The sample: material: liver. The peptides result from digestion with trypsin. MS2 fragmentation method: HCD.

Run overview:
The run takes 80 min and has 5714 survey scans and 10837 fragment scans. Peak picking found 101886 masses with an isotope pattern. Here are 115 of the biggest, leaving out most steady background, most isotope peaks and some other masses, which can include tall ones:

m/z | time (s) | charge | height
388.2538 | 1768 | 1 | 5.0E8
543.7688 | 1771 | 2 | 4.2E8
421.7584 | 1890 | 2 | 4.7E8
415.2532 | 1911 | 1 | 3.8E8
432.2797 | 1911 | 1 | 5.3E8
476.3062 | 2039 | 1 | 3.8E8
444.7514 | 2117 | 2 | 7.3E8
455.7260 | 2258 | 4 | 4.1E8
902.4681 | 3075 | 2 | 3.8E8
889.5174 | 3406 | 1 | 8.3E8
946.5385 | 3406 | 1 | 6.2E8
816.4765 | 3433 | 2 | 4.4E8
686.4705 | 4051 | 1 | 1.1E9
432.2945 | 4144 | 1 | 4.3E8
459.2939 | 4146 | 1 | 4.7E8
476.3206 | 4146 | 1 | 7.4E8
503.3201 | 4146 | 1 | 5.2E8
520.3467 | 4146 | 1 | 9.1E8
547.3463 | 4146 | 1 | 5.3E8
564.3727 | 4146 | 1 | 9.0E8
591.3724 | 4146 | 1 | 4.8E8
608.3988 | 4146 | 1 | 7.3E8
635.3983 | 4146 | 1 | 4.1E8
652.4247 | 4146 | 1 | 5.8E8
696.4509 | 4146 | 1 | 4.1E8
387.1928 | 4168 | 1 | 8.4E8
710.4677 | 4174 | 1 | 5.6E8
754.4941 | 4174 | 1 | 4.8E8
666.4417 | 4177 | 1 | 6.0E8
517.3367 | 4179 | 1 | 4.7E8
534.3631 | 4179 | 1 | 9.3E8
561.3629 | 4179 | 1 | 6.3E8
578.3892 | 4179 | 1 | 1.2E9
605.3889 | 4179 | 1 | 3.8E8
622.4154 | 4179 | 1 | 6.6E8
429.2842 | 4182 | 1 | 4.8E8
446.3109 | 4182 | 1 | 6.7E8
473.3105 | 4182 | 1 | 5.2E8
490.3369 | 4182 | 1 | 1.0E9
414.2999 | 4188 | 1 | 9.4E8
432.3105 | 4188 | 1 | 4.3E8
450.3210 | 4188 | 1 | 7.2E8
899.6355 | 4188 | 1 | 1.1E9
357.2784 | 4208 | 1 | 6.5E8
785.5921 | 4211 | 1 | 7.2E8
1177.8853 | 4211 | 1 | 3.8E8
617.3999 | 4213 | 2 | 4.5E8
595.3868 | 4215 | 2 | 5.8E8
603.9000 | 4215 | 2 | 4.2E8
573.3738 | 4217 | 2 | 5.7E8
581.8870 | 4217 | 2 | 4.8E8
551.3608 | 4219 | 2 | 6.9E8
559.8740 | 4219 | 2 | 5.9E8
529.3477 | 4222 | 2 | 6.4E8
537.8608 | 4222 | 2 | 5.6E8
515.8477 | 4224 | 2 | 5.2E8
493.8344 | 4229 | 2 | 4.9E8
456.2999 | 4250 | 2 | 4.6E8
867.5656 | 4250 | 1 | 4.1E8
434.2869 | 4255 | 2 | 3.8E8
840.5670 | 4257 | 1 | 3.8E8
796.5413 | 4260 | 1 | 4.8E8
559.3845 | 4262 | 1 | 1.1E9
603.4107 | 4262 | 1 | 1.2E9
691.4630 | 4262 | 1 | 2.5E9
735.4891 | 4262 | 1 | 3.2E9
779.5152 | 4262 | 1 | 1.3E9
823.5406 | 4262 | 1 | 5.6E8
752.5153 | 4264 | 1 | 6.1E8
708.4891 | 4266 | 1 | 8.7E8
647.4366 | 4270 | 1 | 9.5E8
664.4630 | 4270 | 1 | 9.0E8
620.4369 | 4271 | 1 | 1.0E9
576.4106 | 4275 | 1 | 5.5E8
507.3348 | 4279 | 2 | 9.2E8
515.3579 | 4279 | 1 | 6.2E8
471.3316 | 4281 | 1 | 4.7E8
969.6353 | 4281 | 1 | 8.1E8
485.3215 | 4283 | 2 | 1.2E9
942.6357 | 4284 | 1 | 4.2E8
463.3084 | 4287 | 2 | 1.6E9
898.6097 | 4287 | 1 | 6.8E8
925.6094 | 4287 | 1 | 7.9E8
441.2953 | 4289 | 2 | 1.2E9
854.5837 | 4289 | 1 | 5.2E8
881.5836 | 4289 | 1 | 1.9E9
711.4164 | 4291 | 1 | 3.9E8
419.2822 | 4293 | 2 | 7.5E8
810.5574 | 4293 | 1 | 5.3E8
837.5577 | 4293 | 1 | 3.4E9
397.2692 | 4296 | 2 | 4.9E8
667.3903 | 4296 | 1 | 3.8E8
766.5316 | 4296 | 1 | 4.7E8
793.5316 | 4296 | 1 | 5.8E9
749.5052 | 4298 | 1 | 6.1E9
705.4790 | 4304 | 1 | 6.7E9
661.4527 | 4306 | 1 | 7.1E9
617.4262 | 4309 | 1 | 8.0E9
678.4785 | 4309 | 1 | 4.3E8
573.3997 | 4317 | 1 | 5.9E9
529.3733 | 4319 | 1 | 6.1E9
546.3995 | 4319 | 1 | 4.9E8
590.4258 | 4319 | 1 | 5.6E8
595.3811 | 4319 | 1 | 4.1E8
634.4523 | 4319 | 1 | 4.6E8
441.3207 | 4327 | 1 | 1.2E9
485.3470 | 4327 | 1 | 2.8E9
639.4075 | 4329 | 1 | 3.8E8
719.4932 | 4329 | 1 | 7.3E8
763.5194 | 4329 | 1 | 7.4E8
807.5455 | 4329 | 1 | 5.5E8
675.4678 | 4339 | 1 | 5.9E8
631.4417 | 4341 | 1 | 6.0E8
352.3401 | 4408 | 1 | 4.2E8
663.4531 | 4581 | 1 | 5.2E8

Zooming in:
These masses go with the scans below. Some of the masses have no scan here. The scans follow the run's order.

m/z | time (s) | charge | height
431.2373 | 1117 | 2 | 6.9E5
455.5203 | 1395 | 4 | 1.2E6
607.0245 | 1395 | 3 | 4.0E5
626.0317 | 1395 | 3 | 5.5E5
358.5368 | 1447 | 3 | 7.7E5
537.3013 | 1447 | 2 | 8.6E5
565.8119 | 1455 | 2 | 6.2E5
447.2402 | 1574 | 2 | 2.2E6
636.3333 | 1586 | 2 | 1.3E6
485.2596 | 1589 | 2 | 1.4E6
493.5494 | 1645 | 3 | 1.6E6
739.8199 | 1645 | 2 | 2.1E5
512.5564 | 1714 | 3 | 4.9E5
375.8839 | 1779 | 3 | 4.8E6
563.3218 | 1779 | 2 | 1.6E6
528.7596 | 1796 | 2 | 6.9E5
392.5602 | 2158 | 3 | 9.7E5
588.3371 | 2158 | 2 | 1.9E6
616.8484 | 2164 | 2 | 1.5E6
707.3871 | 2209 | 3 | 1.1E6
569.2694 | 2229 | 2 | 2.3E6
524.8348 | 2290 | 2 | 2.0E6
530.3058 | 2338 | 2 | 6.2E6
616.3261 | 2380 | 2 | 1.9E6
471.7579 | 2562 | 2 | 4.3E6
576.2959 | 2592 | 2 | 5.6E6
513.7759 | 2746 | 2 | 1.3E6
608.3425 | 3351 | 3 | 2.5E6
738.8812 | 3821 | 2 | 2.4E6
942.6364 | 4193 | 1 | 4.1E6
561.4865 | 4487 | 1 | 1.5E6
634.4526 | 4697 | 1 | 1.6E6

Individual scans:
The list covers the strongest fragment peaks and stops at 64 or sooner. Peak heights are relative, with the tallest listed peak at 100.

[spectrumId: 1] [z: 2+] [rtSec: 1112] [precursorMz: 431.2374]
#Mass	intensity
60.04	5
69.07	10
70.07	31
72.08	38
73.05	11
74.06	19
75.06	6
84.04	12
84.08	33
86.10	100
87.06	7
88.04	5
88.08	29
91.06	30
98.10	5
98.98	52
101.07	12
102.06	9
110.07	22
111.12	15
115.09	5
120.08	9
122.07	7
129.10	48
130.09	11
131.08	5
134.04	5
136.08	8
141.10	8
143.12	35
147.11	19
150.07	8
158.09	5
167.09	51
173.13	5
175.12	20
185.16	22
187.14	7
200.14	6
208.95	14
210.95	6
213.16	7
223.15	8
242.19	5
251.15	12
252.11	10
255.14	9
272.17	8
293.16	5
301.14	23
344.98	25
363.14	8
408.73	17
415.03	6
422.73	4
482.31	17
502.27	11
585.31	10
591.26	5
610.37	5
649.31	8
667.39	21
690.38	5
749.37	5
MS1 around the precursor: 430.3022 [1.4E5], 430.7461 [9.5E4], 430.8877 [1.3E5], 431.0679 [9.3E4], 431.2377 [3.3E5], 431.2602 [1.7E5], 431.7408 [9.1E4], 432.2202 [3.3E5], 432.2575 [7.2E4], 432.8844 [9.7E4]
Putative peptide: (cam)-HGQPIPR 55%; H(cam)GQPIPR 20%
Localization is not certain.
Interpreted peaks for the leading candidate:
| m/z | ion |
|---|---|
| 175.12 | y1+ |
| 272.17 | y2+ |
| 482.31 | y4+ |
| 610.37 | y5+ |
| 667.39 | y6+ |
| 252.11 | b2+ |
| 158.09 | y1-NH3+ |
| 255.14 | y2-NH3+ |
| 363.14 | b3-NH3+ |
| 167.09 | a1+ |
| 422.73 | parent-NH3++ |
| 70.07 | imm P |
| 84.04 | imm Q-NH3 |
| 86.10 | imm L/I |
| 101.07 | imm Q |
| 110.07 | imm H |

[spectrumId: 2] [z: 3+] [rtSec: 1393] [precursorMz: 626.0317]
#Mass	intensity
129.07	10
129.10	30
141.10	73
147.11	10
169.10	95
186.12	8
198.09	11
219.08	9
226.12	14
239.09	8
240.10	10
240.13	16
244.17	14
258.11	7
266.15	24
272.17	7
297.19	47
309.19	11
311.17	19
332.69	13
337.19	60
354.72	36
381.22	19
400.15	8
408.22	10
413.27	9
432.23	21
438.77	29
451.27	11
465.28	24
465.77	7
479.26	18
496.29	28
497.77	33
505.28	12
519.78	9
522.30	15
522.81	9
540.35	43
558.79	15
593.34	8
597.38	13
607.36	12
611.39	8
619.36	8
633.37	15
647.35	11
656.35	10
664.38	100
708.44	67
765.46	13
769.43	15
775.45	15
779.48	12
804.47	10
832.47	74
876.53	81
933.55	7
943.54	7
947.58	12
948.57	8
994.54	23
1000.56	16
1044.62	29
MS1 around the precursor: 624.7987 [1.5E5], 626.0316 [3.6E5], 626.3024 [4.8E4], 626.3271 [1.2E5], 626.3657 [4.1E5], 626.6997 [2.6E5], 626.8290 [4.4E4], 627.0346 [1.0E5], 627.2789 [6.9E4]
Putative peptide: (cam)-KPAAAPAPAPAPAPAPAKPK 65%; K(cam)PAAAPAPAPAPAPAPAKPK 5%
Localization is not certain.
Interpreted peaks for the leading candidate:
| m/z | ion |
|---|---|
| 147.11 | y1+ |
| 244.17 | y2+ |
| 540.35 | y5+ |
| 611.39 | y6+ |
| 708.44 | y7+ |
| 354.72 | y7++ |
| 779.48 | y8+ |
| 876.53 | y9+ |
| 438.77 | y9++ |
| 947.58 | y10+ |
| 1044.62 | y11+ |
| 522.81 | y11++ |
| 186.12 | b1+ |
| 496.29 | b5+ |
| 593.34 | b6+ |
| 664.38 | b7+ |
| 332.69 | b7++ |
| 381.22 | b8++ |
| 832.47 | b9+ |
| 1000.56 | b11+ |
| 129.10 | y1-H2O+ |
| 465.77 | y10-NH3++ |
| 266.15 | b2-NH3+ |
| 337.19 | b3-NH3+ |
| 169.10 | b3-NH3++ |
| 408.22 | b4-NH3+ |
| 479.26 | b5-NH3+ |
| 240.13 | b5-NH3++ |
| 647.35 | b7-NH3+ |
| 804.47 | a9+ |
| 297.19 | int(PAK) |
| 311.17 | int(PAAA) |
| 465.28 | int(PAPAK) |
| 505.28 | int(PAPAPA) |

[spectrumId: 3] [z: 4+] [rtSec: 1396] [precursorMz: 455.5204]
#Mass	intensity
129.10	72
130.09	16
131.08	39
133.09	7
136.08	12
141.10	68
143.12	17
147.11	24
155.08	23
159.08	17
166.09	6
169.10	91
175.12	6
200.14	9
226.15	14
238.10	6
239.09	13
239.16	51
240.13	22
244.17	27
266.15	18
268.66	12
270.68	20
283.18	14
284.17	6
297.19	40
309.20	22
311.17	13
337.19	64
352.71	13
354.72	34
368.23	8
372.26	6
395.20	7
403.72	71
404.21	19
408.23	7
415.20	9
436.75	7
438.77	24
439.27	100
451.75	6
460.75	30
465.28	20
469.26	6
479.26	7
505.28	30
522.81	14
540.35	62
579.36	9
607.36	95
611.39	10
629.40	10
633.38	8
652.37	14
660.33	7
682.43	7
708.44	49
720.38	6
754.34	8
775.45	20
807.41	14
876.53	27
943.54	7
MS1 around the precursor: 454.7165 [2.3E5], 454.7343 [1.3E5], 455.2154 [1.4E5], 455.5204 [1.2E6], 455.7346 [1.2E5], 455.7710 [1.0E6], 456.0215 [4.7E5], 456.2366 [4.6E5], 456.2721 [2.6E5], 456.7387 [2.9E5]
Putative peptide: KPAAAPAPAPAPAPAPAKPK 99%
Interpreted peaks:
| m/z | ion |
|---|---|
| 147.11 | y1+ |
| 244.17 | y2+ |
| 372.26 | y3+ |
| 540.35 | y5+ |
| 270.68 | y5++ |
| 611.39 | y6+ |
| 708.44 | y7+ |
| 354.72 | y7++ |
| 876.53 | y9+ |
| 438.77 | y9++ |
| 522.81 | y11++ |
| 226.15 | b2+ |
| 297.19 | b3+ |
| 368.23 | b4+ |
| 439.27 | b5+ |
| 268.66 | b6++ |
| 607.36 | b7+ |
| 352.71 | b8++ |
| 775.45 | b9+ |
| 436.75 | b10++ |
| 943.54 | b11+ |
| 129.10 | y1-H2O+ |
| 130.09 | y1-NH3+ |
| 579.36 | a7+ |
| 141.10 | int(PA-CO) |
| 169.10 | int(PA) |
| 200.14 | int(AK) |
| 240.13 | int(PAA) |
| 266.15 | int(PAP) |
| 311.17 | int(PAAA) |
| 337.19 | int(APAP) |
| 408.23 | int(PAAAP) |
| 465.28 | int(PAPAK) |
| 479.26 | int(PAAAPA) |
| 505.28 | int(PAPAPA) |

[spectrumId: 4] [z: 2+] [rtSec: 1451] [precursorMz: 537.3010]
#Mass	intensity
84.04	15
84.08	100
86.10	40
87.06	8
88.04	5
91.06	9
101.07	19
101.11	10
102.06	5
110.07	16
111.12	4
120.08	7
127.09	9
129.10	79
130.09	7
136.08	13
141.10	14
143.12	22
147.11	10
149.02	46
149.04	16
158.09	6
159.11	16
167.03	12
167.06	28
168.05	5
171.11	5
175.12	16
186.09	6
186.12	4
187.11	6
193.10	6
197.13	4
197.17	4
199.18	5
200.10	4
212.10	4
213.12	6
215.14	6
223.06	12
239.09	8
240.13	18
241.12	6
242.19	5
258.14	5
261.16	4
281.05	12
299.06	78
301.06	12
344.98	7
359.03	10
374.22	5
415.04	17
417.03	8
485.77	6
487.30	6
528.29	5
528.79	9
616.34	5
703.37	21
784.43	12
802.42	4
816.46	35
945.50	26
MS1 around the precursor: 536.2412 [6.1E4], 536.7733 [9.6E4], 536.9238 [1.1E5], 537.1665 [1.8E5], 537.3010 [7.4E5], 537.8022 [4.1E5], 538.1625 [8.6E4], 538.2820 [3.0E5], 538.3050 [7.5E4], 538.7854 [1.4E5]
Putative peptide: KELSEIAQR 99%
Interpreted peaks:
| m/z | ion |
|---|---|
| 175.12 | y1+ |
| 374.22 | y3+ |
| 487.30 | y4+ |
| 616.34 | y5+ |
| 703.37 | y6+ |
| 816.46 | y7+ |
| 945.50 | y8+ |
| 258.14 | b2+ |
| 158.09 | y1-NH3+ |
| 240.13 | b2-H2O+ |
| 241.12 | b2-NH3+ |
| 101.11 | a1+ |
| 528.29 | parent-H2O++ |
| 528.79 | parent-NH3++ |
| 84.04 | imm E-H2O |
| 84.08 | imm K-NH3 |
| 86.10 | imm L/I |
| 101.07 | imm Q |
| 102.06 | imm E |

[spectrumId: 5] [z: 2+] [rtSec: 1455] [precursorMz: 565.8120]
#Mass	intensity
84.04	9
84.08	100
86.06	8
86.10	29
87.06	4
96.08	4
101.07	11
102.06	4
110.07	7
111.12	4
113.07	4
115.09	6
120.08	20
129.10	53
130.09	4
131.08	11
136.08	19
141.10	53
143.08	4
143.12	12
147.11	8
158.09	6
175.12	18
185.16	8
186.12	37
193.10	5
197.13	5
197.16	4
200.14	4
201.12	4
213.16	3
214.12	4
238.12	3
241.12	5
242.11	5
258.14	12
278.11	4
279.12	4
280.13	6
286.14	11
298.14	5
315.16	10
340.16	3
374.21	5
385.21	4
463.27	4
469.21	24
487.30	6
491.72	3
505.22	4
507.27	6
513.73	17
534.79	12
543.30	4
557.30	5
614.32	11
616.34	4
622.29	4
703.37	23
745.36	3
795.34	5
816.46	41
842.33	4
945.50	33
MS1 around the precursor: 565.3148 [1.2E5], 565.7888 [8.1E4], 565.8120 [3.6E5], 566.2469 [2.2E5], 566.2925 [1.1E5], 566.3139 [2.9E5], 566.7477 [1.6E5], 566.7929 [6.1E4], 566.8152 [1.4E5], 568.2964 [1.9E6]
Relative to scan 4, this peptide measures about 57.02 Da heavier. Recurring here: scan 4's y1+, y3+, y4+, y5+, y6+, y7+ and y8+. Shifted by that mass: scan 4's b2+ to 315.16.
Putative peptide: (cam)-KELSEIAQR 65%; K(cam)ELSEIAQR 25%
Localization is not certain.
Interpreted peaks for the leading candidate:
| m/z | ion |
|---|---|
| 175.12 | y1+ |
| 374.21 | y3+ |
| 487.30 | y4+ |
| 616.34 | y5+ |
| 703.37 | y6+ |
| 816.46 | y7+ |
| 945.50 | y8+ |
| 186.12 | b1+ |
| 315.16 | b2+ |
| 258.14 | b4++ |
| 158.09 | y1-NH3+ |
| 298.14 | b2-NH3+ |
| 557.30 | parent-NH3++ |
| 84.04 | imm E-H2O |
| 84.08 | imm K-NH3 |
| 86.10 | imm L/I |
| 101.07 | imm Q |
| 102.06 | imm E |

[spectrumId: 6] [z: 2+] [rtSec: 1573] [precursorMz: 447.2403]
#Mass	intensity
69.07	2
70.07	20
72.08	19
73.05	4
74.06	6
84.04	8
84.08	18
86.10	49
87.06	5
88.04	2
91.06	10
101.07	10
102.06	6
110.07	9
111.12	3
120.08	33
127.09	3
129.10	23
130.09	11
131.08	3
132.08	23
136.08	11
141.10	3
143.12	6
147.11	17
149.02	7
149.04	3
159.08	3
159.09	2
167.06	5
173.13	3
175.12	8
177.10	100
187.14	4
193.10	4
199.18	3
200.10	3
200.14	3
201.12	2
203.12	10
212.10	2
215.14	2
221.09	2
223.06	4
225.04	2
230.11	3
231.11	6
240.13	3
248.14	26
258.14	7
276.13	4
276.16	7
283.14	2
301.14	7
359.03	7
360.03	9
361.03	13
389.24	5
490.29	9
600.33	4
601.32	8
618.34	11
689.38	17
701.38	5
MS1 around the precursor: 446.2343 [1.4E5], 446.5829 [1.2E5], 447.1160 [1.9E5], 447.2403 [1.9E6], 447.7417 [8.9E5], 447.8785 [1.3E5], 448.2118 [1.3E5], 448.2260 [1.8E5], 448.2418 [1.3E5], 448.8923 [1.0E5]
Putative peptide: (cam)-FAQTLEK 85%
Interpreted peaks:
| m/z | ion |
|---|---|
| 147.11 | y1+ |
| 276.16 | y2+ |
| 389.24 | y3+ |
| 490.29 | y4+ |
| 618.34 | y5+ |
| 689.38 | y6+ |
| 276.13 | b2+ |
| 129.10 | y1-H2O+ |
| 130.09 | y1-NH3+ |
| 258.14 | y2-H2O+ |
| 600.33 | y5-H2O+ |
| 601.32 | y5-NH3+ |
| 177.10 | a1+ |
| 248.14 | a2+ |
| 187.14 | int(TL-CO) |
| 200.10 | int(AQ) |
| 212.10 | int(QT-H2O) |
| 215.14 | int(TL) |
| 230.11 | int(QT) |
| 74.06 | imm T |
| 84.04 | imm E-H2O |
| 84.08 | imm K-NH3 |
| 86.10 | imm L/I |
| 101.07 | imm Q |
| 102.06 | imm E |
| 120.08 | imm F |

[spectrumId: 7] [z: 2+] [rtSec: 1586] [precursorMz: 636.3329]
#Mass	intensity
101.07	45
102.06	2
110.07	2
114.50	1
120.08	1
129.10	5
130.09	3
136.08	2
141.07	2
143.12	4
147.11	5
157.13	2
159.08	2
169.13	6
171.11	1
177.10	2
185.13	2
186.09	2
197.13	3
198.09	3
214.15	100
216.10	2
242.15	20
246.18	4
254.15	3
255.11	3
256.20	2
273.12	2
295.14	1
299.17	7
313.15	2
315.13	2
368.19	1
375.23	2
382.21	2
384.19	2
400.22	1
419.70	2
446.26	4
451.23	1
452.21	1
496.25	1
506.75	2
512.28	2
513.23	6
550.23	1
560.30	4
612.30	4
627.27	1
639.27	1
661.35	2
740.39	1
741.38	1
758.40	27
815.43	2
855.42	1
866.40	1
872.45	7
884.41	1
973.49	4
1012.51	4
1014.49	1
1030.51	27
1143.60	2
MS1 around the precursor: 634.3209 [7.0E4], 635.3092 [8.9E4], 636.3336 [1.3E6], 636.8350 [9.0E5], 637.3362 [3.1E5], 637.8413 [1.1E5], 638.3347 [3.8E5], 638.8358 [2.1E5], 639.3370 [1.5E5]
Putative peptide: (cam)-ALGTNPTNAEVK 85%
Interpreted peaks:
| m/z | ion |
|---|---|
| 147.11 | y1+ |
| 246.18 | y2+ |
| 375.23 | y3+ |
| 446.26 | y4+ |
| 560.30 | y5+ |
| 661.35 | y6+ |
| 758.40 | y7+ |
| 872.45 | y8+ |
| 973.49 | y9+ |
| 1030.51 | y10+ |
| 1143.60 | y11+ |
| 242.15 | b2+ |
| 299.17 | b3+ |
| 400.22 | b4+ |
| 129.10 | y1-H2O+ |
| 130.09 | y1-NH3+ |
| 740.39 | y7-H2O+ |
| 741.38 | y7-NH3+ |
| 855.42 | y8-NH3+ |
| 1012.51 | y10-H2O+ |
| 506.75 | y10-H2O++ |
| 382.21 | b4-H2O+ |
| 496.25 | b5-H2O+ |
| 101.07 | a1+ |
| 214.15 | a2+ |
| 141.07 | int(GT-H2O) |
| 143.12 | int(LG-CO) |
| 159.08 | int(GT) |
| 171.11 | int(LG) |
| 186.09 | int(NA) |
| 198.09 | int(TN-H2O) |
| 216.10 | int(TN) |
| 255.11 | int(GTN-H2O) |
| 273.12 | int(GTN) |
| 295.14 | int(TNP-H2O) |
| 313.15 | int(TNP) |
| 315.13 | int(NAE) |
| 384.19 | int(PTNA) |
| 513.23 | int(PTNAE) |
| 612.30 | int(PTNAEV) |
| 102.06 | imm E |

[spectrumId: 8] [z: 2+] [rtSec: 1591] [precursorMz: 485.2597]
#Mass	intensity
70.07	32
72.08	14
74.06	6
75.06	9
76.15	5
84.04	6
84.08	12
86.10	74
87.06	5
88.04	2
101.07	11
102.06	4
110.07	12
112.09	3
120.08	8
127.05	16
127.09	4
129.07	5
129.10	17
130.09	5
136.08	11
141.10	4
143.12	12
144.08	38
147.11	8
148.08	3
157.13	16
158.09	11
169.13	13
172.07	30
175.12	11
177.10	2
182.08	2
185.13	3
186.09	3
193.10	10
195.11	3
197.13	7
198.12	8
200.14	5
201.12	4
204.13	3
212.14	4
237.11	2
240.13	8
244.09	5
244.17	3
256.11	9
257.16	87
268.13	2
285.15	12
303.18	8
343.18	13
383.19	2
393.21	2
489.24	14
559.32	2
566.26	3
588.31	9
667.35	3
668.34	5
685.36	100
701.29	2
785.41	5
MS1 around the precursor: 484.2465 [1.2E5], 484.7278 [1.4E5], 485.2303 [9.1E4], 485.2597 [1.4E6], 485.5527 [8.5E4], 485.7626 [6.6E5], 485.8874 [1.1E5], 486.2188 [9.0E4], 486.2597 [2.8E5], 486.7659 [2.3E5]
Putative peptide: (cam)-NLPVGEAGR 85%
Interpreted peaks:
| m/z | ion |
|---|---|
| 175.12 | y1+ |
| 303.18 | y3+ |
| 489.24 | y5+ |
| 588.31 | y6+ |
| 685.36 | y7+ |
| 343.18 | y7++ |
| 172.07 | b1+ |
| 285.15 | b2+ |
| 158.09 | y1-NH3+ |
| 668.34 | y7-NH3+ |
| 268.13 | b2-NH3+ |
| 144.08 | a1+ |
| 257.16 | a2+ |
| 101.07 | int(AG-CO) |
| 129.07 | int(AG) |
| 169.13 | int(PV-CO) |
| 197.13 | int(PV) |
| 70.07 | imm P |
| 72.08 | imm V |
| 84.04 | imm E-H2O |
| 86.10 | imm L/I |
| 87.06 | imm N |
| 102.06 | imm E |
| 112.09 | imm R-NH3 |

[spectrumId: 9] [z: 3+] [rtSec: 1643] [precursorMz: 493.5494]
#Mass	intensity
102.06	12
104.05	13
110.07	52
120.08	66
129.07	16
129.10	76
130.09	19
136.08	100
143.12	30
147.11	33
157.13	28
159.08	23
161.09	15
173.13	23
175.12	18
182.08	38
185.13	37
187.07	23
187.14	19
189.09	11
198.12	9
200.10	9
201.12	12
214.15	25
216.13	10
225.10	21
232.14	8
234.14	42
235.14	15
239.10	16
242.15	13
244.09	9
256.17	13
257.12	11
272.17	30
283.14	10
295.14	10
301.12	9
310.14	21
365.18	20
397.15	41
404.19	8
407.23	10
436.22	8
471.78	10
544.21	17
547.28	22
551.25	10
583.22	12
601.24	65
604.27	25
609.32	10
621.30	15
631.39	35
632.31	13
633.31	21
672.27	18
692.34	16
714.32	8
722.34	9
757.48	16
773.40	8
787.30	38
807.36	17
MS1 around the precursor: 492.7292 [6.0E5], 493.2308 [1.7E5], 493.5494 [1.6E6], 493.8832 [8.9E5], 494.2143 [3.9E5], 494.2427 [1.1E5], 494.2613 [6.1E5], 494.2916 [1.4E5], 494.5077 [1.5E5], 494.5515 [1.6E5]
Putative peptide: HSGDFGADAQGAMSK 99%
Interpreted peaks:
| m/z | ion |
|---|---|
| 147.11 | y1+ |
| 234.14 | y2+ |
| 365.18 | y3+ |
| 436.22 | y4+ |
| 621.30 | y6+ |
| 692.34 | y7+ |
| 807.36 | y8+ |
| 404.19 | y8++ |
| 225.10 | b2+ |
| 397.15 | b4+ |
| 544.21 | b5+ |
| 601.24 | b6+ |
| 301.12 | b6++ |
| 672.27 | b7+ |
| 787.30 | b8+ |
| 129.10 | y1-H2O+ |
| 130.09 | y1-NH3+ |
| 216.13 | y2-H2O+ |
| 604.27 | y6-NH3+ |
| 583.22 | b6-H2O+ |
| 244.09 | int(GAD) |
| 257.12 | int(AQG) |
| 104.05 | imm M |
| 110.07 | imm H |
| 120.08 | imm F |

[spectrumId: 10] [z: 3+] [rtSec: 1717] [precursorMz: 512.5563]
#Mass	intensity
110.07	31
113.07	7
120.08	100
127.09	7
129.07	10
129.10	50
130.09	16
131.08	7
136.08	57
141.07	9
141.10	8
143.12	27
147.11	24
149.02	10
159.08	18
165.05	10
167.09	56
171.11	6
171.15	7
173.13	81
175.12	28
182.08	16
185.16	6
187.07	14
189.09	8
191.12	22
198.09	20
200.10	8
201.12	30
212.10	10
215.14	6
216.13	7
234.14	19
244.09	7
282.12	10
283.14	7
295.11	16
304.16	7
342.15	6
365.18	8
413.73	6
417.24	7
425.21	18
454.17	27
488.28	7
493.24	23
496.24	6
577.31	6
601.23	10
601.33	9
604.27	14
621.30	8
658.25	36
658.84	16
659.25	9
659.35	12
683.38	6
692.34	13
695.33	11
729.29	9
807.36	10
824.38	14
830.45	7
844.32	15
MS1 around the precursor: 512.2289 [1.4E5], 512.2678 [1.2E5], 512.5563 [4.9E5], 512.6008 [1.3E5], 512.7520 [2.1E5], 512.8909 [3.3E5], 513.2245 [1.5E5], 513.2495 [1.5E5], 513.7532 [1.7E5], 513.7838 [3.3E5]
Compared with scan 9, this peptide measures about 57.02 Da heavier. Recurring here: that scan's y1+, y2+, y3+, y6+, y7+ and y8+. Moved by the same mass: scan 9's b2+ to 282.12, b4+ to 454.17, b5+ to 601.23, b6+ to 658.25, b7+ to 729.29.
Putative peptide: (cam)-HSGDFGADAQGAMSK 55%; H(cam)SGDFGADAQGAMSK 15%
Localization is not certain.
Interpreted peaks for the leading candidate:
| m/z | ion |
|---|---|
| 147.11 | y1+ |
| 234.14 | y2+ |
| 365.18 | y3+ |
| 621.30 | y6+ |
| 692.34 | y7+ |
| 807.36 | y8+ |
| 282.12 | b2+ |
| 454.17 | b4+ |
| 601.23 | b5+ |
| 658.25 | b6+ |
| 729.29 | b7+ |
| 844.32 | b8+ |
| 129.10 | y1-H2O+ |
| 130.09 | y1-NH3+ |
| 216.13 | y2-H2O+ |
| 604.27 | y6-NH3+ |
| 167.09 | a1+ |
| 244.09 | int(GAD) |
| 110.07 | imm H |
| 120.08 | imm F |

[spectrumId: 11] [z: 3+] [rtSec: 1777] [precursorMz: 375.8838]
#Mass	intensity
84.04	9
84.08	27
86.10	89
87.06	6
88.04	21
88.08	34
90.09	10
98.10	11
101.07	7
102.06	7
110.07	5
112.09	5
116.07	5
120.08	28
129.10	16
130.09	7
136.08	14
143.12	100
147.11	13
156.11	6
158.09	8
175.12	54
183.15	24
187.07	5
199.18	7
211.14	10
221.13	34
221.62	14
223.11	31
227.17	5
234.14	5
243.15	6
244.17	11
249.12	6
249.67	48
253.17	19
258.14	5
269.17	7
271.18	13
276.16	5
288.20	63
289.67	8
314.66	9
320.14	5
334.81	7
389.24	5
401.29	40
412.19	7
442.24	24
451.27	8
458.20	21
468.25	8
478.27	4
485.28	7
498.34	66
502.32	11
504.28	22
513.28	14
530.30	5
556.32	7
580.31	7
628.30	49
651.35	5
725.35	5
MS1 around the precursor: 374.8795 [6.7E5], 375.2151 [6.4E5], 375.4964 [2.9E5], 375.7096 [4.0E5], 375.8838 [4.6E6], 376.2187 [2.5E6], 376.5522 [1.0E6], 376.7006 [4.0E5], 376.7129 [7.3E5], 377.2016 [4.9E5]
Putative peptide: (cam)-LRDADPILR 85%
Interpreted peaks:
| m/z | ion |
|---|---|
| 175.12 | y1+ |
| 288.20 | y2+ |
| 401.29 | y3+ |
| 498.34 | y4+ |
| 249.67 | y4++ |
| 478.27 | y8++ |
| 442.24 | b3+ |
| 221.62 | b3++ |
| 513.28 | b4+ |
| 628.30 | b5+ |
| 314.66 | b5++ |
| 725.35 | b6+ |
| 158.09 | y1-NH3+ |
| 271.18 | y2-NH3+ |
| 143.12 | a1+ |
| 485.28 | a4+ |
| 183.15 | int(PI-CO) |
| 187.07 | int(DA) |
| 199.18 | int(IL-CO) |
| 211.14 | int(PI) |
| 227.17 | int(IL) |
| 458.20 | int(RDAD) |
| 86.10 | imm L/I |
| 88.04 | imm D |
| 112.09 | imm R-NH3 |

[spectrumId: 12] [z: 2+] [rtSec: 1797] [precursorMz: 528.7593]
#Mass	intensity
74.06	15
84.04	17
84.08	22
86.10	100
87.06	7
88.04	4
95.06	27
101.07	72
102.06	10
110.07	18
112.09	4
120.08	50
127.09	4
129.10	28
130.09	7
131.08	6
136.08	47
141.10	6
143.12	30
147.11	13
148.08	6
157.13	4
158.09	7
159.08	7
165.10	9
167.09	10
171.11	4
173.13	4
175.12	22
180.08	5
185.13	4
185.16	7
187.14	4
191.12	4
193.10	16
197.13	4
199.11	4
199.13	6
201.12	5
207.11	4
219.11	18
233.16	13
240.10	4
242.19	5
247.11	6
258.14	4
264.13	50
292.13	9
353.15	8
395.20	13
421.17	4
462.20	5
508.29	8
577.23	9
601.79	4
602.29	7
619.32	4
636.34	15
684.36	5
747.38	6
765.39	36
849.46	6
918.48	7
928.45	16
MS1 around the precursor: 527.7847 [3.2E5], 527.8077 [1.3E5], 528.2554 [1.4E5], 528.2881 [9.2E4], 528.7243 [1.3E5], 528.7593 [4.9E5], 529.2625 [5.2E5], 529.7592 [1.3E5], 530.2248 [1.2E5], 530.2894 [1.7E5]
Putative peptide: (cam)-AYEQLGYR 85%
Interpreted peaks:
| m/z | ion |
|---|---|
| 175.12 | y1+ |
| 395.20 | y3+ |
| 508.29 | y4+ |
| 636.34 | y5+ |
| 765.39 | y6+ |
| 928.45 | y7+ |
| 292.13 | b2+ |
| 421.17 | b3+ |
| 158.09 | y1-NH3+ |
| 619.32 | y5-NH3+ |
| 747.38 | y6-H2O+ |
| 101.07 | a1+ |
| 264.13 | a2+ |
| 143.12 | int(LG-CO) |
| 171.11 | int(LG) |
| 84.04 | imm E-H2O |
| 86.10 | imm L/I |
| 102.06 | imm E |
| 112.09 | imm R-NH3 |
| 136.08 | imm Y |

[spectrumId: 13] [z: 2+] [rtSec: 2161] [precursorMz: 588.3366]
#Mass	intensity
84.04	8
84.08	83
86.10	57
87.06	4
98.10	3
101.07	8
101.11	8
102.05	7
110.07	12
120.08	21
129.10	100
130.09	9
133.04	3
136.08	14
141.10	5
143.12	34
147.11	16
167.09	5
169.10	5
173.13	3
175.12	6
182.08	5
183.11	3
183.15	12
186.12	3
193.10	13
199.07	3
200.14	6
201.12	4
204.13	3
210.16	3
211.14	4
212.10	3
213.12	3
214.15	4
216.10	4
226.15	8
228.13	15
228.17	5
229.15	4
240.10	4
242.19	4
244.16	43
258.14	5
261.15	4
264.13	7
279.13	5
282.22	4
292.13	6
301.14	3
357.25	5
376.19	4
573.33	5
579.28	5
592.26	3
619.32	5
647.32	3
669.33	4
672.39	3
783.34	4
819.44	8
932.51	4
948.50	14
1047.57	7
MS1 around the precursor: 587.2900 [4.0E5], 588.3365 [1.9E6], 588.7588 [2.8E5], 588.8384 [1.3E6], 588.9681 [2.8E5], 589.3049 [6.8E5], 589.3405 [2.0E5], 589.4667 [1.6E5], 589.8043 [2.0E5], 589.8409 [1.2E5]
Putative peptide: KVEFVSELPK 99%
Interpreted peaks:
| m/z | ion |
|---|---|
| 147.11 | y1+ |
| 244.16 | y2+ |
| 357.25 | y3+ |
| 573.33 | y5+ |
| 672.39 | y6+ |
| 948.50 | y8+ |
| 1047.57 | y9+ |
| 228.17 | b2+ |
| 932.51 | b8+ |
| 129.10 | y1-H2O+ |
| 130.09 | y1-NH3+ |
| 226.15 | y2-H2O+ |
| 210.16 | b2-H2O+ |
| 211.14 | b2-NH3+ |
| 101.11 | a1+ |
| 376.19 | int(VEF) |
| 84.04 | imm E-H2O |
| 84.08 | imm K-NH3 |
| 86.10 | imm L/I |
| 102.05 | imm E |
| 120.08 | imm F |

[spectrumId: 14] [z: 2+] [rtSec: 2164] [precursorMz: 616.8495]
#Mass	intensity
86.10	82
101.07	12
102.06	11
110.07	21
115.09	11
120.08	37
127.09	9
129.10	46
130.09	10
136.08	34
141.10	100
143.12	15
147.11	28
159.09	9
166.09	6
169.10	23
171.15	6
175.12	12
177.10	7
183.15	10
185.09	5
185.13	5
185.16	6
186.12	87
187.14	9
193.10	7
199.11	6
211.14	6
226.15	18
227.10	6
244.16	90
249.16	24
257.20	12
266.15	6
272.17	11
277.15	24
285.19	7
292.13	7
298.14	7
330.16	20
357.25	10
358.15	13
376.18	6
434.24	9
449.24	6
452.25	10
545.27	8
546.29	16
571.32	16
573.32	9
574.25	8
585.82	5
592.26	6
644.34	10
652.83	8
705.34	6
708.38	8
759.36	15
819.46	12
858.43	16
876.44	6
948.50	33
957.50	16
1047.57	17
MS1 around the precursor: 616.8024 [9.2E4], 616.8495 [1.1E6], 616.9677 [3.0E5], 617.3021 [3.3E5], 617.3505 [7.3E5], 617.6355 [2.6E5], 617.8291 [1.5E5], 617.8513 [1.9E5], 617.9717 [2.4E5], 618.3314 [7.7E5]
Relative to scan 13, this peptide measures about 57.03 Da heavier. The peaks in common include scan 13's y1+, y2+, y3+, y5+, y8+ and y9+. Shifted by that mass: scan 13's b2+ to 285.19.
Putative peptide: (cam)-KVEFVSELPK 80%; K(cam)VEFVSELPK 10%
Localization is not certain.
Interpreted peaks for the leading candidate:
| m/z | ion |
|---|---|
| 147.11 | y1+ |
| 244.16 | y2+ |
| 357.25 | y3+ |
| 573.32 | y5+ |
| 819.46 | y7+ |
| 948.50 | y8+ |
| 1047.57 | y9+ |
| 186.12 | b1+ |
| 285.19 | b2+ |
| 876.44 | b7+ |
| 129.10 | y1-H2O+ |
| 130.09 | y1-NH3+ |
| 226.15 | y2-H2O+ |
| 858.43 | b7-H2O+ |
| 257.20 | a2+ |
| 183.15 | int(LP-CO) |
| 211.14 | int(LP) |
| 86.10 | imm L/I |
| 102.06 | imm E |
| 120.08 | imm F |

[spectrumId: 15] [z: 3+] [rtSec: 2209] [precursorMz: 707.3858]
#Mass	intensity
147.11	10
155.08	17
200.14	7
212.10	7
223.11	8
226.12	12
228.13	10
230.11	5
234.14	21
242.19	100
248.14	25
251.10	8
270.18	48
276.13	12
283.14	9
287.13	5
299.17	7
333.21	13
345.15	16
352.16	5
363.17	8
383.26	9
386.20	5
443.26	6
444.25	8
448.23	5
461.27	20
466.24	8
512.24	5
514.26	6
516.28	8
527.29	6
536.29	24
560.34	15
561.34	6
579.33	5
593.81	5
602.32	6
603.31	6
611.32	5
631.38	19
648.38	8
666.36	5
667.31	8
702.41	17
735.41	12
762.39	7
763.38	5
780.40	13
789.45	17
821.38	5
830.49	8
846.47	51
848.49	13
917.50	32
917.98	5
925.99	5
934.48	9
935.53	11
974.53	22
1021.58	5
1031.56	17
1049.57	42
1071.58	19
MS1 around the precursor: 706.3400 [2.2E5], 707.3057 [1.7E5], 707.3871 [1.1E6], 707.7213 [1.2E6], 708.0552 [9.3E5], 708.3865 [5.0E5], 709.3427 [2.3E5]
Putative peptide: (cam)-VLLGAHSLSNPGAGSAAVQVSK 70%
Interpreted peaks:
| m/z | ion |
|---|---|
| 147.11 | y1+ |
| 234.14 | y2+ |
| 333.21 | y3+ |
| 461.27 | y4+ |
| 560.34 | y5+ |
| 631.38 | y6+ |
| 702.41 | y7+ |
| 789.45 | y8+ |
| 846.47 | y9+ |
| 917.50 | y10+ |
| 974.53 | y11+ |
| 1071.58 | y12+ |
| 536.29 | y12++ |
| 925.99 | y20++ |
| 270.18 | b2+ |
| 383.26 | b3+ |
| 648.38 | b6+ |
| 735.41 | b7+ |
| 848.49 | b8+ |
| 935.53 | b9+ |
| 1049.57 | b10+ |
| 602.32 | b12++ |
| 666.36 | b14++ |
| 443.26 | y4-H2O+ |
| 444.25 | y4-NH3+ |
| 527.29 | y12-H2O++ |
| 830.49 | b8-H2O+ |
| 1031.56 | b10-H2O+ |
| 516.28 | b10-H2O++ |
| 593.81 | b12-NH3++ |
| 242.19 | a2+ |
| 1021.58 | a10+ |
| 155.08 | int(PG) |
| 200.14 | int(VQ-CO) |
| 212.10 | int(NP) |
| 226.12 | int(PGA) |
| 228.13 | int(VQ) |
| 230.11 | int(SAA) |
| 283.14 | int(PGAG) |
| 287.13 | int(AGSA) |
| 299.17 | int(AVQ) |

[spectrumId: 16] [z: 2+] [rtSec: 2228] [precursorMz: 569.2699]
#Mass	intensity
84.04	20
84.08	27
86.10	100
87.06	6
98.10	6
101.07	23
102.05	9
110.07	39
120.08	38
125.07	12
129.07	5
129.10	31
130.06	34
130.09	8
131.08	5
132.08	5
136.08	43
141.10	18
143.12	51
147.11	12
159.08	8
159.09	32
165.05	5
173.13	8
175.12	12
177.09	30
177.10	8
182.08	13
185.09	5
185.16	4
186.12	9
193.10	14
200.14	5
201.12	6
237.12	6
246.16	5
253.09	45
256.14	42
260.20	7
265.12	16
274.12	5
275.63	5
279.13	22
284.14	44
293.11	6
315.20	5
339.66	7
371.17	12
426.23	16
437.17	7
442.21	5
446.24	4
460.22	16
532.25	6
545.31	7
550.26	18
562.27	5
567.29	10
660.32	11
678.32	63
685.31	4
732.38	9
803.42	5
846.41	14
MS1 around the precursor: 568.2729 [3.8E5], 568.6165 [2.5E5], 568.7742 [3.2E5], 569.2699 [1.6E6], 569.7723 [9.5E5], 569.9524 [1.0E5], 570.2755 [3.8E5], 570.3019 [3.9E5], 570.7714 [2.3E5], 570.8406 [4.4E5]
Putative peptide: HDPSLQPWSA 98%
Interpreted peaks:
| m/z | ion |
|---|---|
| 177.09 | y2+ |
| 460.22 | y4+ |
| 253.09 | b2+ |
| 437.17 | b4+ |
| 550.26 | b5+ |
| 275.63 | b5++ |
| 678.32 | b6+ |
| 339.66 | b6++ |
| 159.08 | y2-H2O+ |
| 442.21 | y4-H2O+ |
| 532.25 | b5-H2O+ |
| 371.17 | int(PWS) |
| 426.23 | int(PSLQ) |
| 84.04 | imm Q-NH3 |
| 86.10 | imm L/I |
| 101.07 | imm Q |
| 110.07 | imm H |
| 159.09 | imm W |

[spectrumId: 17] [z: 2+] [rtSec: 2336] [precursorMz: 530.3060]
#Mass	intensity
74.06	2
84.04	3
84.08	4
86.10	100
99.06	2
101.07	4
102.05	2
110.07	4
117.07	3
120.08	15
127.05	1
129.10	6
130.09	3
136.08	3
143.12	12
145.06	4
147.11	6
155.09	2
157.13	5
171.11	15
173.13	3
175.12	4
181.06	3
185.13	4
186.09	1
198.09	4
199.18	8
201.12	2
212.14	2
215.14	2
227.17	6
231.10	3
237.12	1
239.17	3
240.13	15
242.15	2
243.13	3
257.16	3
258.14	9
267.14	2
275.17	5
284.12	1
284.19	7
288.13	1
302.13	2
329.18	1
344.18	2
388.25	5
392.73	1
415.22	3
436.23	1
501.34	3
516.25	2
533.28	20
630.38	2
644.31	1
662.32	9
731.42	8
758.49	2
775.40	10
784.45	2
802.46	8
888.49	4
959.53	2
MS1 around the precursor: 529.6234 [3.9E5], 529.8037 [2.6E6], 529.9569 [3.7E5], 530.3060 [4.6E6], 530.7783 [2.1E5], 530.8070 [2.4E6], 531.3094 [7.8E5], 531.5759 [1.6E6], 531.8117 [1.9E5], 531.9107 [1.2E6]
Putative peptide: GSLATEILQK 99%
Interpreted peaks:
| m/z | ion |
|---|---|
| 147.11 | y1+ |
| 275.17 | y2+ |
| 388.25 | y3+ |
| 501.34 | y4+ |
| 630.38 | y5+ |
| 731.42 | y6+ |
| 802.46 | y7+ |
| 145.06 | b2+ |
| 258.14 | b3+ |
| 329.18 | b4+ |
| 129.10 | y1-H2O+ |
| 130.09 | y1-NH3+ |
| 257.16 | y2-H2O+ |
| 784.45 | y7-H2O+ |
| 392.73 | y7-H2O++ |
| 127.05 | b2-H2O+ |
| 240.13 | b3-H2O+ |
| 117.07 | a2+ |
| 157.13 | int(LA-CO) |
| 173.13 | int(SL-CO) |
| 185.13 | int(LA) |
| 199.18 | int(IL-CO) |
| 201.12 | int(SL) |
| 215.14 | int(EI-CO) |
| 227.17 | int(IL) |
| 231.10 | int(TE) |
| 242.15 | int(LQ) |
| 243.13 | int(EI) |
| 284.12 | int(ATE-H2O) |
| 302.13 | int(ATE) |
| 344.18 | int(TEI) |
| 415.22 | int(LATE) |
| 74.06 | imm T |
| 84.04 | imm E-H2O |
| 84.08 | imm K-NH3 |
| 86.10 | imm L/I |
| 101.07 | imm Q |
| 102.05 | imm E |

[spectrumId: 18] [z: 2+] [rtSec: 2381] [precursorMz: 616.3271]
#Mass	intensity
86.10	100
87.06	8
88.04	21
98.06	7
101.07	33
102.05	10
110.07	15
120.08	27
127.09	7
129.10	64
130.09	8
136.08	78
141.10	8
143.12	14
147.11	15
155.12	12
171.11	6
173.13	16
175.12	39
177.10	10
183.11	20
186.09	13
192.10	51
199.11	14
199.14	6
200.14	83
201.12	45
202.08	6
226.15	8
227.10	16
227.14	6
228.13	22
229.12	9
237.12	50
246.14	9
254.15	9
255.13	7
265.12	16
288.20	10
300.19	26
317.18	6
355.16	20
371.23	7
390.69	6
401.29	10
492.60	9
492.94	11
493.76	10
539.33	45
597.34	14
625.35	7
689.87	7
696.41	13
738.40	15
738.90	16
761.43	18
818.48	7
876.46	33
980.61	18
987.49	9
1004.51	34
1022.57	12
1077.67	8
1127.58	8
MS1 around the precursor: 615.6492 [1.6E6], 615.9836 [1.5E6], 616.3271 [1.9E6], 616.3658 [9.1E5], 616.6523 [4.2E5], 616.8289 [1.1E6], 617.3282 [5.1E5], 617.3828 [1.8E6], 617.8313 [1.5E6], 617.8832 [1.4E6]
Putative peptide: NLQDSC(cam)LLIR 99%
Interpreted peaks:
| m/z | ion |
|---|---|
| 175.12 | y1+ |
| 288.20 | y2+ |
| 401.29 | y3+ |
| 761.43 | y6+ |
| 876.46 | y7+ |
| 1004.51 | y8+ |
| 228.13 | b2+ |
| 987.49 | y8-NH3+ |
| 493.76 | y8-H2O++ |
| 87.06 | a1+ |
| 200.14 | a2+ |
| 86.10 | imm L/I |
| 88.04 | imm D |
| 101.07 | imm Q |

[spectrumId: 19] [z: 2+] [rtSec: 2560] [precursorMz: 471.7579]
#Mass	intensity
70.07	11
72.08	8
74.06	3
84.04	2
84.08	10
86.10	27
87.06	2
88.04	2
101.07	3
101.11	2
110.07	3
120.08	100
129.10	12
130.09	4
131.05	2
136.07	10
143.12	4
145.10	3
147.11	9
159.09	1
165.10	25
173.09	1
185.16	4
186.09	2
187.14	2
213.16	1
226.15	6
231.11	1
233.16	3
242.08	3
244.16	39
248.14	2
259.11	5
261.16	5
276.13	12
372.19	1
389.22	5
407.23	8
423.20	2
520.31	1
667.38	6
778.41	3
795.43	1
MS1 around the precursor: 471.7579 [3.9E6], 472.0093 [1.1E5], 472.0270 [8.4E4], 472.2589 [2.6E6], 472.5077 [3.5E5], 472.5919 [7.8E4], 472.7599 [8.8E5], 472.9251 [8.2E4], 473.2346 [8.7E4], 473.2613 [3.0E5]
Putative peptide: FQFLYPK 99%
Interpreted peaks:
| m/z | ion |
|---|---|
| 147.11 | y1+ |
| 244.16 | y2+ |
| 407.23 | y3+ |
| 520.31 | y4+ |
| 667.38 | y5+ |
| 795.43 | y6+ |
| 276.13 | b2+ |
| 423.20 | b3+ |
| 129.10 | y1-H2O+ |
| 130.09 | y1-NH3+ |
| 226.15 | y2-H2O+ |
| 389.22 | y3-H2O+ |
| 778.41 | y6-NH3+ |
| 259.11 | b2-NH3+ |
| 248.14 | a2+ |
| 233.16 | int(FL-CO) |
| 261.16 | int(FL) |
| 70.07 | imm P |
| 84.04 | imm Q-NH3 |
| 84.08 | imm K-NH3 |
| 86.10 | imm L/I |
| 101.07 | imm Q |
| 101.11 | imm K |
| 120.08 | imm F |
| 136.07 | imm Y |

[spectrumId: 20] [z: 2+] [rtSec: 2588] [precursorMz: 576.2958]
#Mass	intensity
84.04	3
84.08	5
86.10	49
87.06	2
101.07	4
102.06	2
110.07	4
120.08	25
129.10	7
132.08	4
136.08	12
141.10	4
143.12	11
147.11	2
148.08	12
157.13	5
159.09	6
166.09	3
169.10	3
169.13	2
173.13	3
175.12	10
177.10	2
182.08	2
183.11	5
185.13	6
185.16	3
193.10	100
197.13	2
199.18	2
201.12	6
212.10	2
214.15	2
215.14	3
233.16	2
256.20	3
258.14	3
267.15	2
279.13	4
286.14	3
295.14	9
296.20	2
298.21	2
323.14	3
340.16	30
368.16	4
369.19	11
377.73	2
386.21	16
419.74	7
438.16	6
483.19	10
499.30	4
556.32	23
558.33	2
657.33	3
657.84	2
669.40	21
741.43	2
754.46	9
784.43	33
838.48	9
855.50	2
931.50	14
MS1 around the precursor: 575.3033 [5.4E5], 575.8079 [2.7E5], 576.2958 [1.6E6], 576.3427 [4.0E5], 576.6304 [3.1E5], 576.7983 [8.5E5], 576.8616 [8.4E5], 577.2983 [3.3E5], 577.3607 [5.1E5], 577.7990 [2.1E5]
Putative peptide: (cam)-YFDLGLPNR 90%
Interpreted peaks:
| m/z | ion |
|---|---|
| 175.12 | y1+ |
| 386.21 | y3+ |
| 499.30 | y4+ |
| 556.32 | y5+ |
| 669.40 | y6+ |
| 784.43 | y7+ |
| 931.50 | y8+ |
| 368.16 | b2+ |
| 483.19 | b3+ |
| 369.19 | y3-NH3+ |
| 193.10 | a1+ |
| 340.16 | a2+ |
| 212.10 | int(PN) |
| 286.14 | int(DLG) |
| 86.10 | imm L/I |
| 87.06 | imm N |
| 120.08 | imm F |
| 136.08 | imm Y |

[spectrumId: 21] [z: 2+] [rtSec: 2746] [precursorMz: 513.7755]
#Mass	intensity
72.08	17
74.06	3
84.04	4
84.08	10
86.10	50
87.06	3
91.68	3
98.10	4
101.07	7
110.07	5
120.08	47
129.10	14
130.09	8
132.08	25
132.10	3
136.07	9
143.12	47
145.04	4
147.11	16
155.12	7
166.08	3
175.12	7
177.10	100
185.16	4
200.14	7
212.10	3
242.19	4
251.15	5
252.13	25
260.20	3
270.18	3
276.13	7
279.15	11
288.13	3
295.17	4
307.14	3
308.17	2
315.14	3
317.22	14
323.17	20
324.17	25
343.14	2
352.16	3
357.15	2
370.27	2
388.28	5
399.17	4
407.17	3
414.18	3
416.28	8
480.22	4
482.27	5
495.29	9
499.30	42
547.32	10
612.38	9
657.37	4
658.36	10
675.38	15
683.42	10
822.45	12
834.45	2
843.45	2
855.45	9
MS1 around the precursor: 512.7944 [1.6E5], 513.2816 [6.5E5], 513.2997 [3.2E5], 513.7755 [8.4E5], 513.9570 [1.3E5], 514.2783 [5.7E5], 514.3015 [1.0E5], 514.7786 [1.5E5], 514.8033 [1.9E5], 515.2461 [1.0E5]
Putative peptide: (cam)-FFQMVGLK 85%
Interpreted peaks:
| m/z | ion |
|---|---|
| 147.11 | y1+ |
| 260.20 | y2+ |
| 317.22 | y3+ |
| 416.28 | y4+ |
| 547.32 | y5+ |
| 675.38 | y6+ |
| 822.45 | y7+ |
| 352.16 | b2+ |
| 480.22 | b3+ |
| 129.10 | y1-H2O+ |
| 130.09 | y1-NH3+ |
| 242.19 | y2-H2O+ |
| 658.36 | y6-NH3+ |
| 177.10 | a1+ |
| 324.17 | a2+ |
| 270.18 | int(VGL) |
| 276.13 | int(FQ) |
| 288.13 | int(MVG) |
| 72.08 | imm V |
| 84.04 | imm Q-NH3 |
| 84.08 | imm K-NH3 |
| 86.10 | imm L/I |
| 101.07 | imm Q |
| 120.08 | imm F |

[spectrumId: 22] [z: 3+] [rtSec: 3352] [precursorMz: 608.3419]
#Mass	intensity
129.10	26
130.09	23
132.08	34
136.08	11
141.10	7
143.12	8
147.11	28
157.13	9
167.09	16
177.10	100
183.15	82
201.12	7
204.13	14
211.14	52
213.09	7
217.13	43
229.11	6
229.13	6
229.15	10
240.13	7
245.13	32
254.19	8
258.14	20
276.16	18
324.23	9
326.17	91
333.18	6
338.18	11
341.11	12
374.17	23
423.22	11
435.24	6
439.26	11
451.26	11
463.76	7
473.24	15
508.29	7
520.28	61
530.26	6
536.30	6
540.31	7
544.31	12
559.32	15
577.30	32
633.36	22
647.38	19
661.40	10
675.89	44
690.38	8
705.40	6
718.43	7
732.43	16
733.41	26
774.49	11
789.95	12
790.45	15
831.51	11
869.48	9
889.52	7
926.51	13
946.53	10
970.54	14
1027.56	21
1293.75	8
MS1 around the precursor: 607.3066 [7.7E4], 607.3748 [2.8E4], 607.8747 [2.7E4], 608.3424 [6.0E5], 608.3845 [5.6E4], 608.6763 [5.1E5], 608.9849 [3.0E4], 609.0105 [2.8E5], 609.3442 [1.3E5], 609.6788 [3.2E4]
Putative peptide: not identified

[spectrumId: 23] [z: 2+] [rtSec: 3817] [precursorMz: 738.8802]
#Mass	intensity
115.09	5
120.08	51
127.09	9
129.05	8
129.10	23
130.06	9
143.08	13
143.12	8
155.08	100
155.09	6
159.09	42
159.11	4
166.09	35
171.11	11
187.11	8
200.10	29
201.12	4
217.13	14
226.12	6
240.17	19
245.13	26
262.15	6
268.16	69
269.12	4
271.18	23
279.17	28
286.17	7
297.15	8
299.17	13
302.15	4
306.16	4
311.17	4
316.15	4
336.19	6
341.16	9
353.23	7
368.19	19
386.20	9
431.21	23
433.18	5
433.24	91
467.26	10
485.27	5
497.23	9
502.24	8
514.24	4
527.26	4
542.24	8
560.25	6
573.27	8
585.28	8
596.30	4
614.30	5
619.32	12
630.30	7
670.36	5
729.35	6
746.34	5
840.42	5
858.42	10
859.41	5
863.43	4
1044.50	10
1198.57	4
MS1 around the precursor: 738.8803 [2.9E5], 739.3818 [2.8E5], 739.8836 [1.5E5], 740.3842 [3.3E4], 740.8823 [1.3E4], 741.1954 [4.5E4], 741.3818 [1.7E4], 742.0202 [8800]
Putative peptide: AAGVSVEPFWPGLF 99%
Interpreted peaks:
| m/z | ion |
|---|---|
| 166.09 | y1+ |
| 279.17 | y2+ |
| 336.19 | y3+ |
| 433.24 | y4+ |
| 619.32 | y5+ |
| 863.43 | y7+ |
| 143.08 | b2+ |
| 200.10 | b3+ |
| 299.17 | b4+ |
| 386.20 | b5+ |
| 485.27 | b6+ |
| 614.30 | b7+ |
| 858.42 | b9+ |
| 1044.50 | b10+ |
| 1198.57 | b12+ |
| 368.19 | b5-H2O+ |
| 467.26 | b6-H2O+ |
| 596.30 | b7-H2O+ |
| 840.42 | b9-H2O+ |
| 115.09 | a2+ |
| 271.18 | a4+ |
| 127.09 | int(PG-CO) |
| 143.12 | int(GL-CO) |
| 155.08 | int(PG) |
| 159.11 | int(VS-CO) |
| 171.11 | int(GL) |
| 187.11 | int(VS) |
| 217.13 | int(PF-CO) |
| 245.13 | int(PF) |
| 268.16 | int(PGL) |
| 286.17 | int(VSV) |
| 316.15 | int(SVE) |
| 341.16 | int(WPG) |
| 431.21 | int(PFW) |
| 560.25 | int(EPFW) |
| 585.28 | int(PFWPG) |
| 120.08 | imm F |
| 159.09 | imm W |

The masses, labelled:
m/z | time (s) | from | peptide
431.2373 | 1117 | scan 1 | (cam)-HGQPIPR (uncertain)
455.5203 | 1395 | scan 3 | KPAAAPAPAPAPAPAPAKPK
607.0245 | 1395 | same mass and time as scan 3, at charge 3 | KPAAAPAPAPAPAPAPAKPK
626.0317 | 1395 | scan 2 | (cam)-KPAAAPAPAPAPAPAPAKPK (uncertain)
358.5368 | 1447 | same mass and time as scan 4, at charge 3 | KELSEIAQR
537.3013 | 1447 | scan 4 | KELSEIAQR
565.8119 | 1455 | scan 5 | (cam)-KELSEIAQR (site uncertain)
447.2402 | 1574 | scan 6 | (cam)-FAQTLEK
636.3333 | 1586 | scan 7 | (cam)-ALGTNPTNAEVK
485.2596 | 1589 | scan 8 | (cam)-NLPVGEAGR
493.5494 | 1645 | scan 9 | HSGDFGADAQGAMSK
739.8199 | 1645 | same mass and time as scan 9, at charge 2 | HSGDFGADAQGAMSK
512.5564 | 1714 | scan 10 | (cam)-HSGDFGADAQGAMSK (uncertain)
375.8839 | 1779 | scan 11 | (cam)-LRDADPILR
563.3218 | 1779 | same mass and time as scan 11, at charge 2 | (cam)-LRDADPILR
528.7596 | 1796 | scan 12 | (cam)-AYEQLGYR
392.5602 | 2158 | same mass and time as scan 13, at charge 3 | KVEFVSELPK
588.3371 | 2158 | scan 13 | KVEFVSELPK
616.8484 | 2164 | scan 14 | (cam)-KVEFVSELPK (site uncertain)
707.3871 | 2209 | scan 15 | (cam)-VLLGAHSLSNPGAGSAAVQVSK (uncertain)
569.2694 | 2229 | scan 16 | HDPSLQPWSA
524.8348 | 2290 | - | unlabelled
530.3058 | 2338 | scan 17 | GSLATEILQK
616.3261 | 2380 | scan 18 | NLQDSC(cam)LLIR
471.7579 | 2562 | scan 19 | FQFLYPK
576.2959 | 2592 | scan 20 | (cam)-YFDLGLPNR
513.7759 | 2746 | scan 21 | (cam)-FFQMVGLK
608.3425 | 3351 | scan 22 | unlabelled
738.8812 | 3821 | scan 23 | AAGVSVEPFWPGLF
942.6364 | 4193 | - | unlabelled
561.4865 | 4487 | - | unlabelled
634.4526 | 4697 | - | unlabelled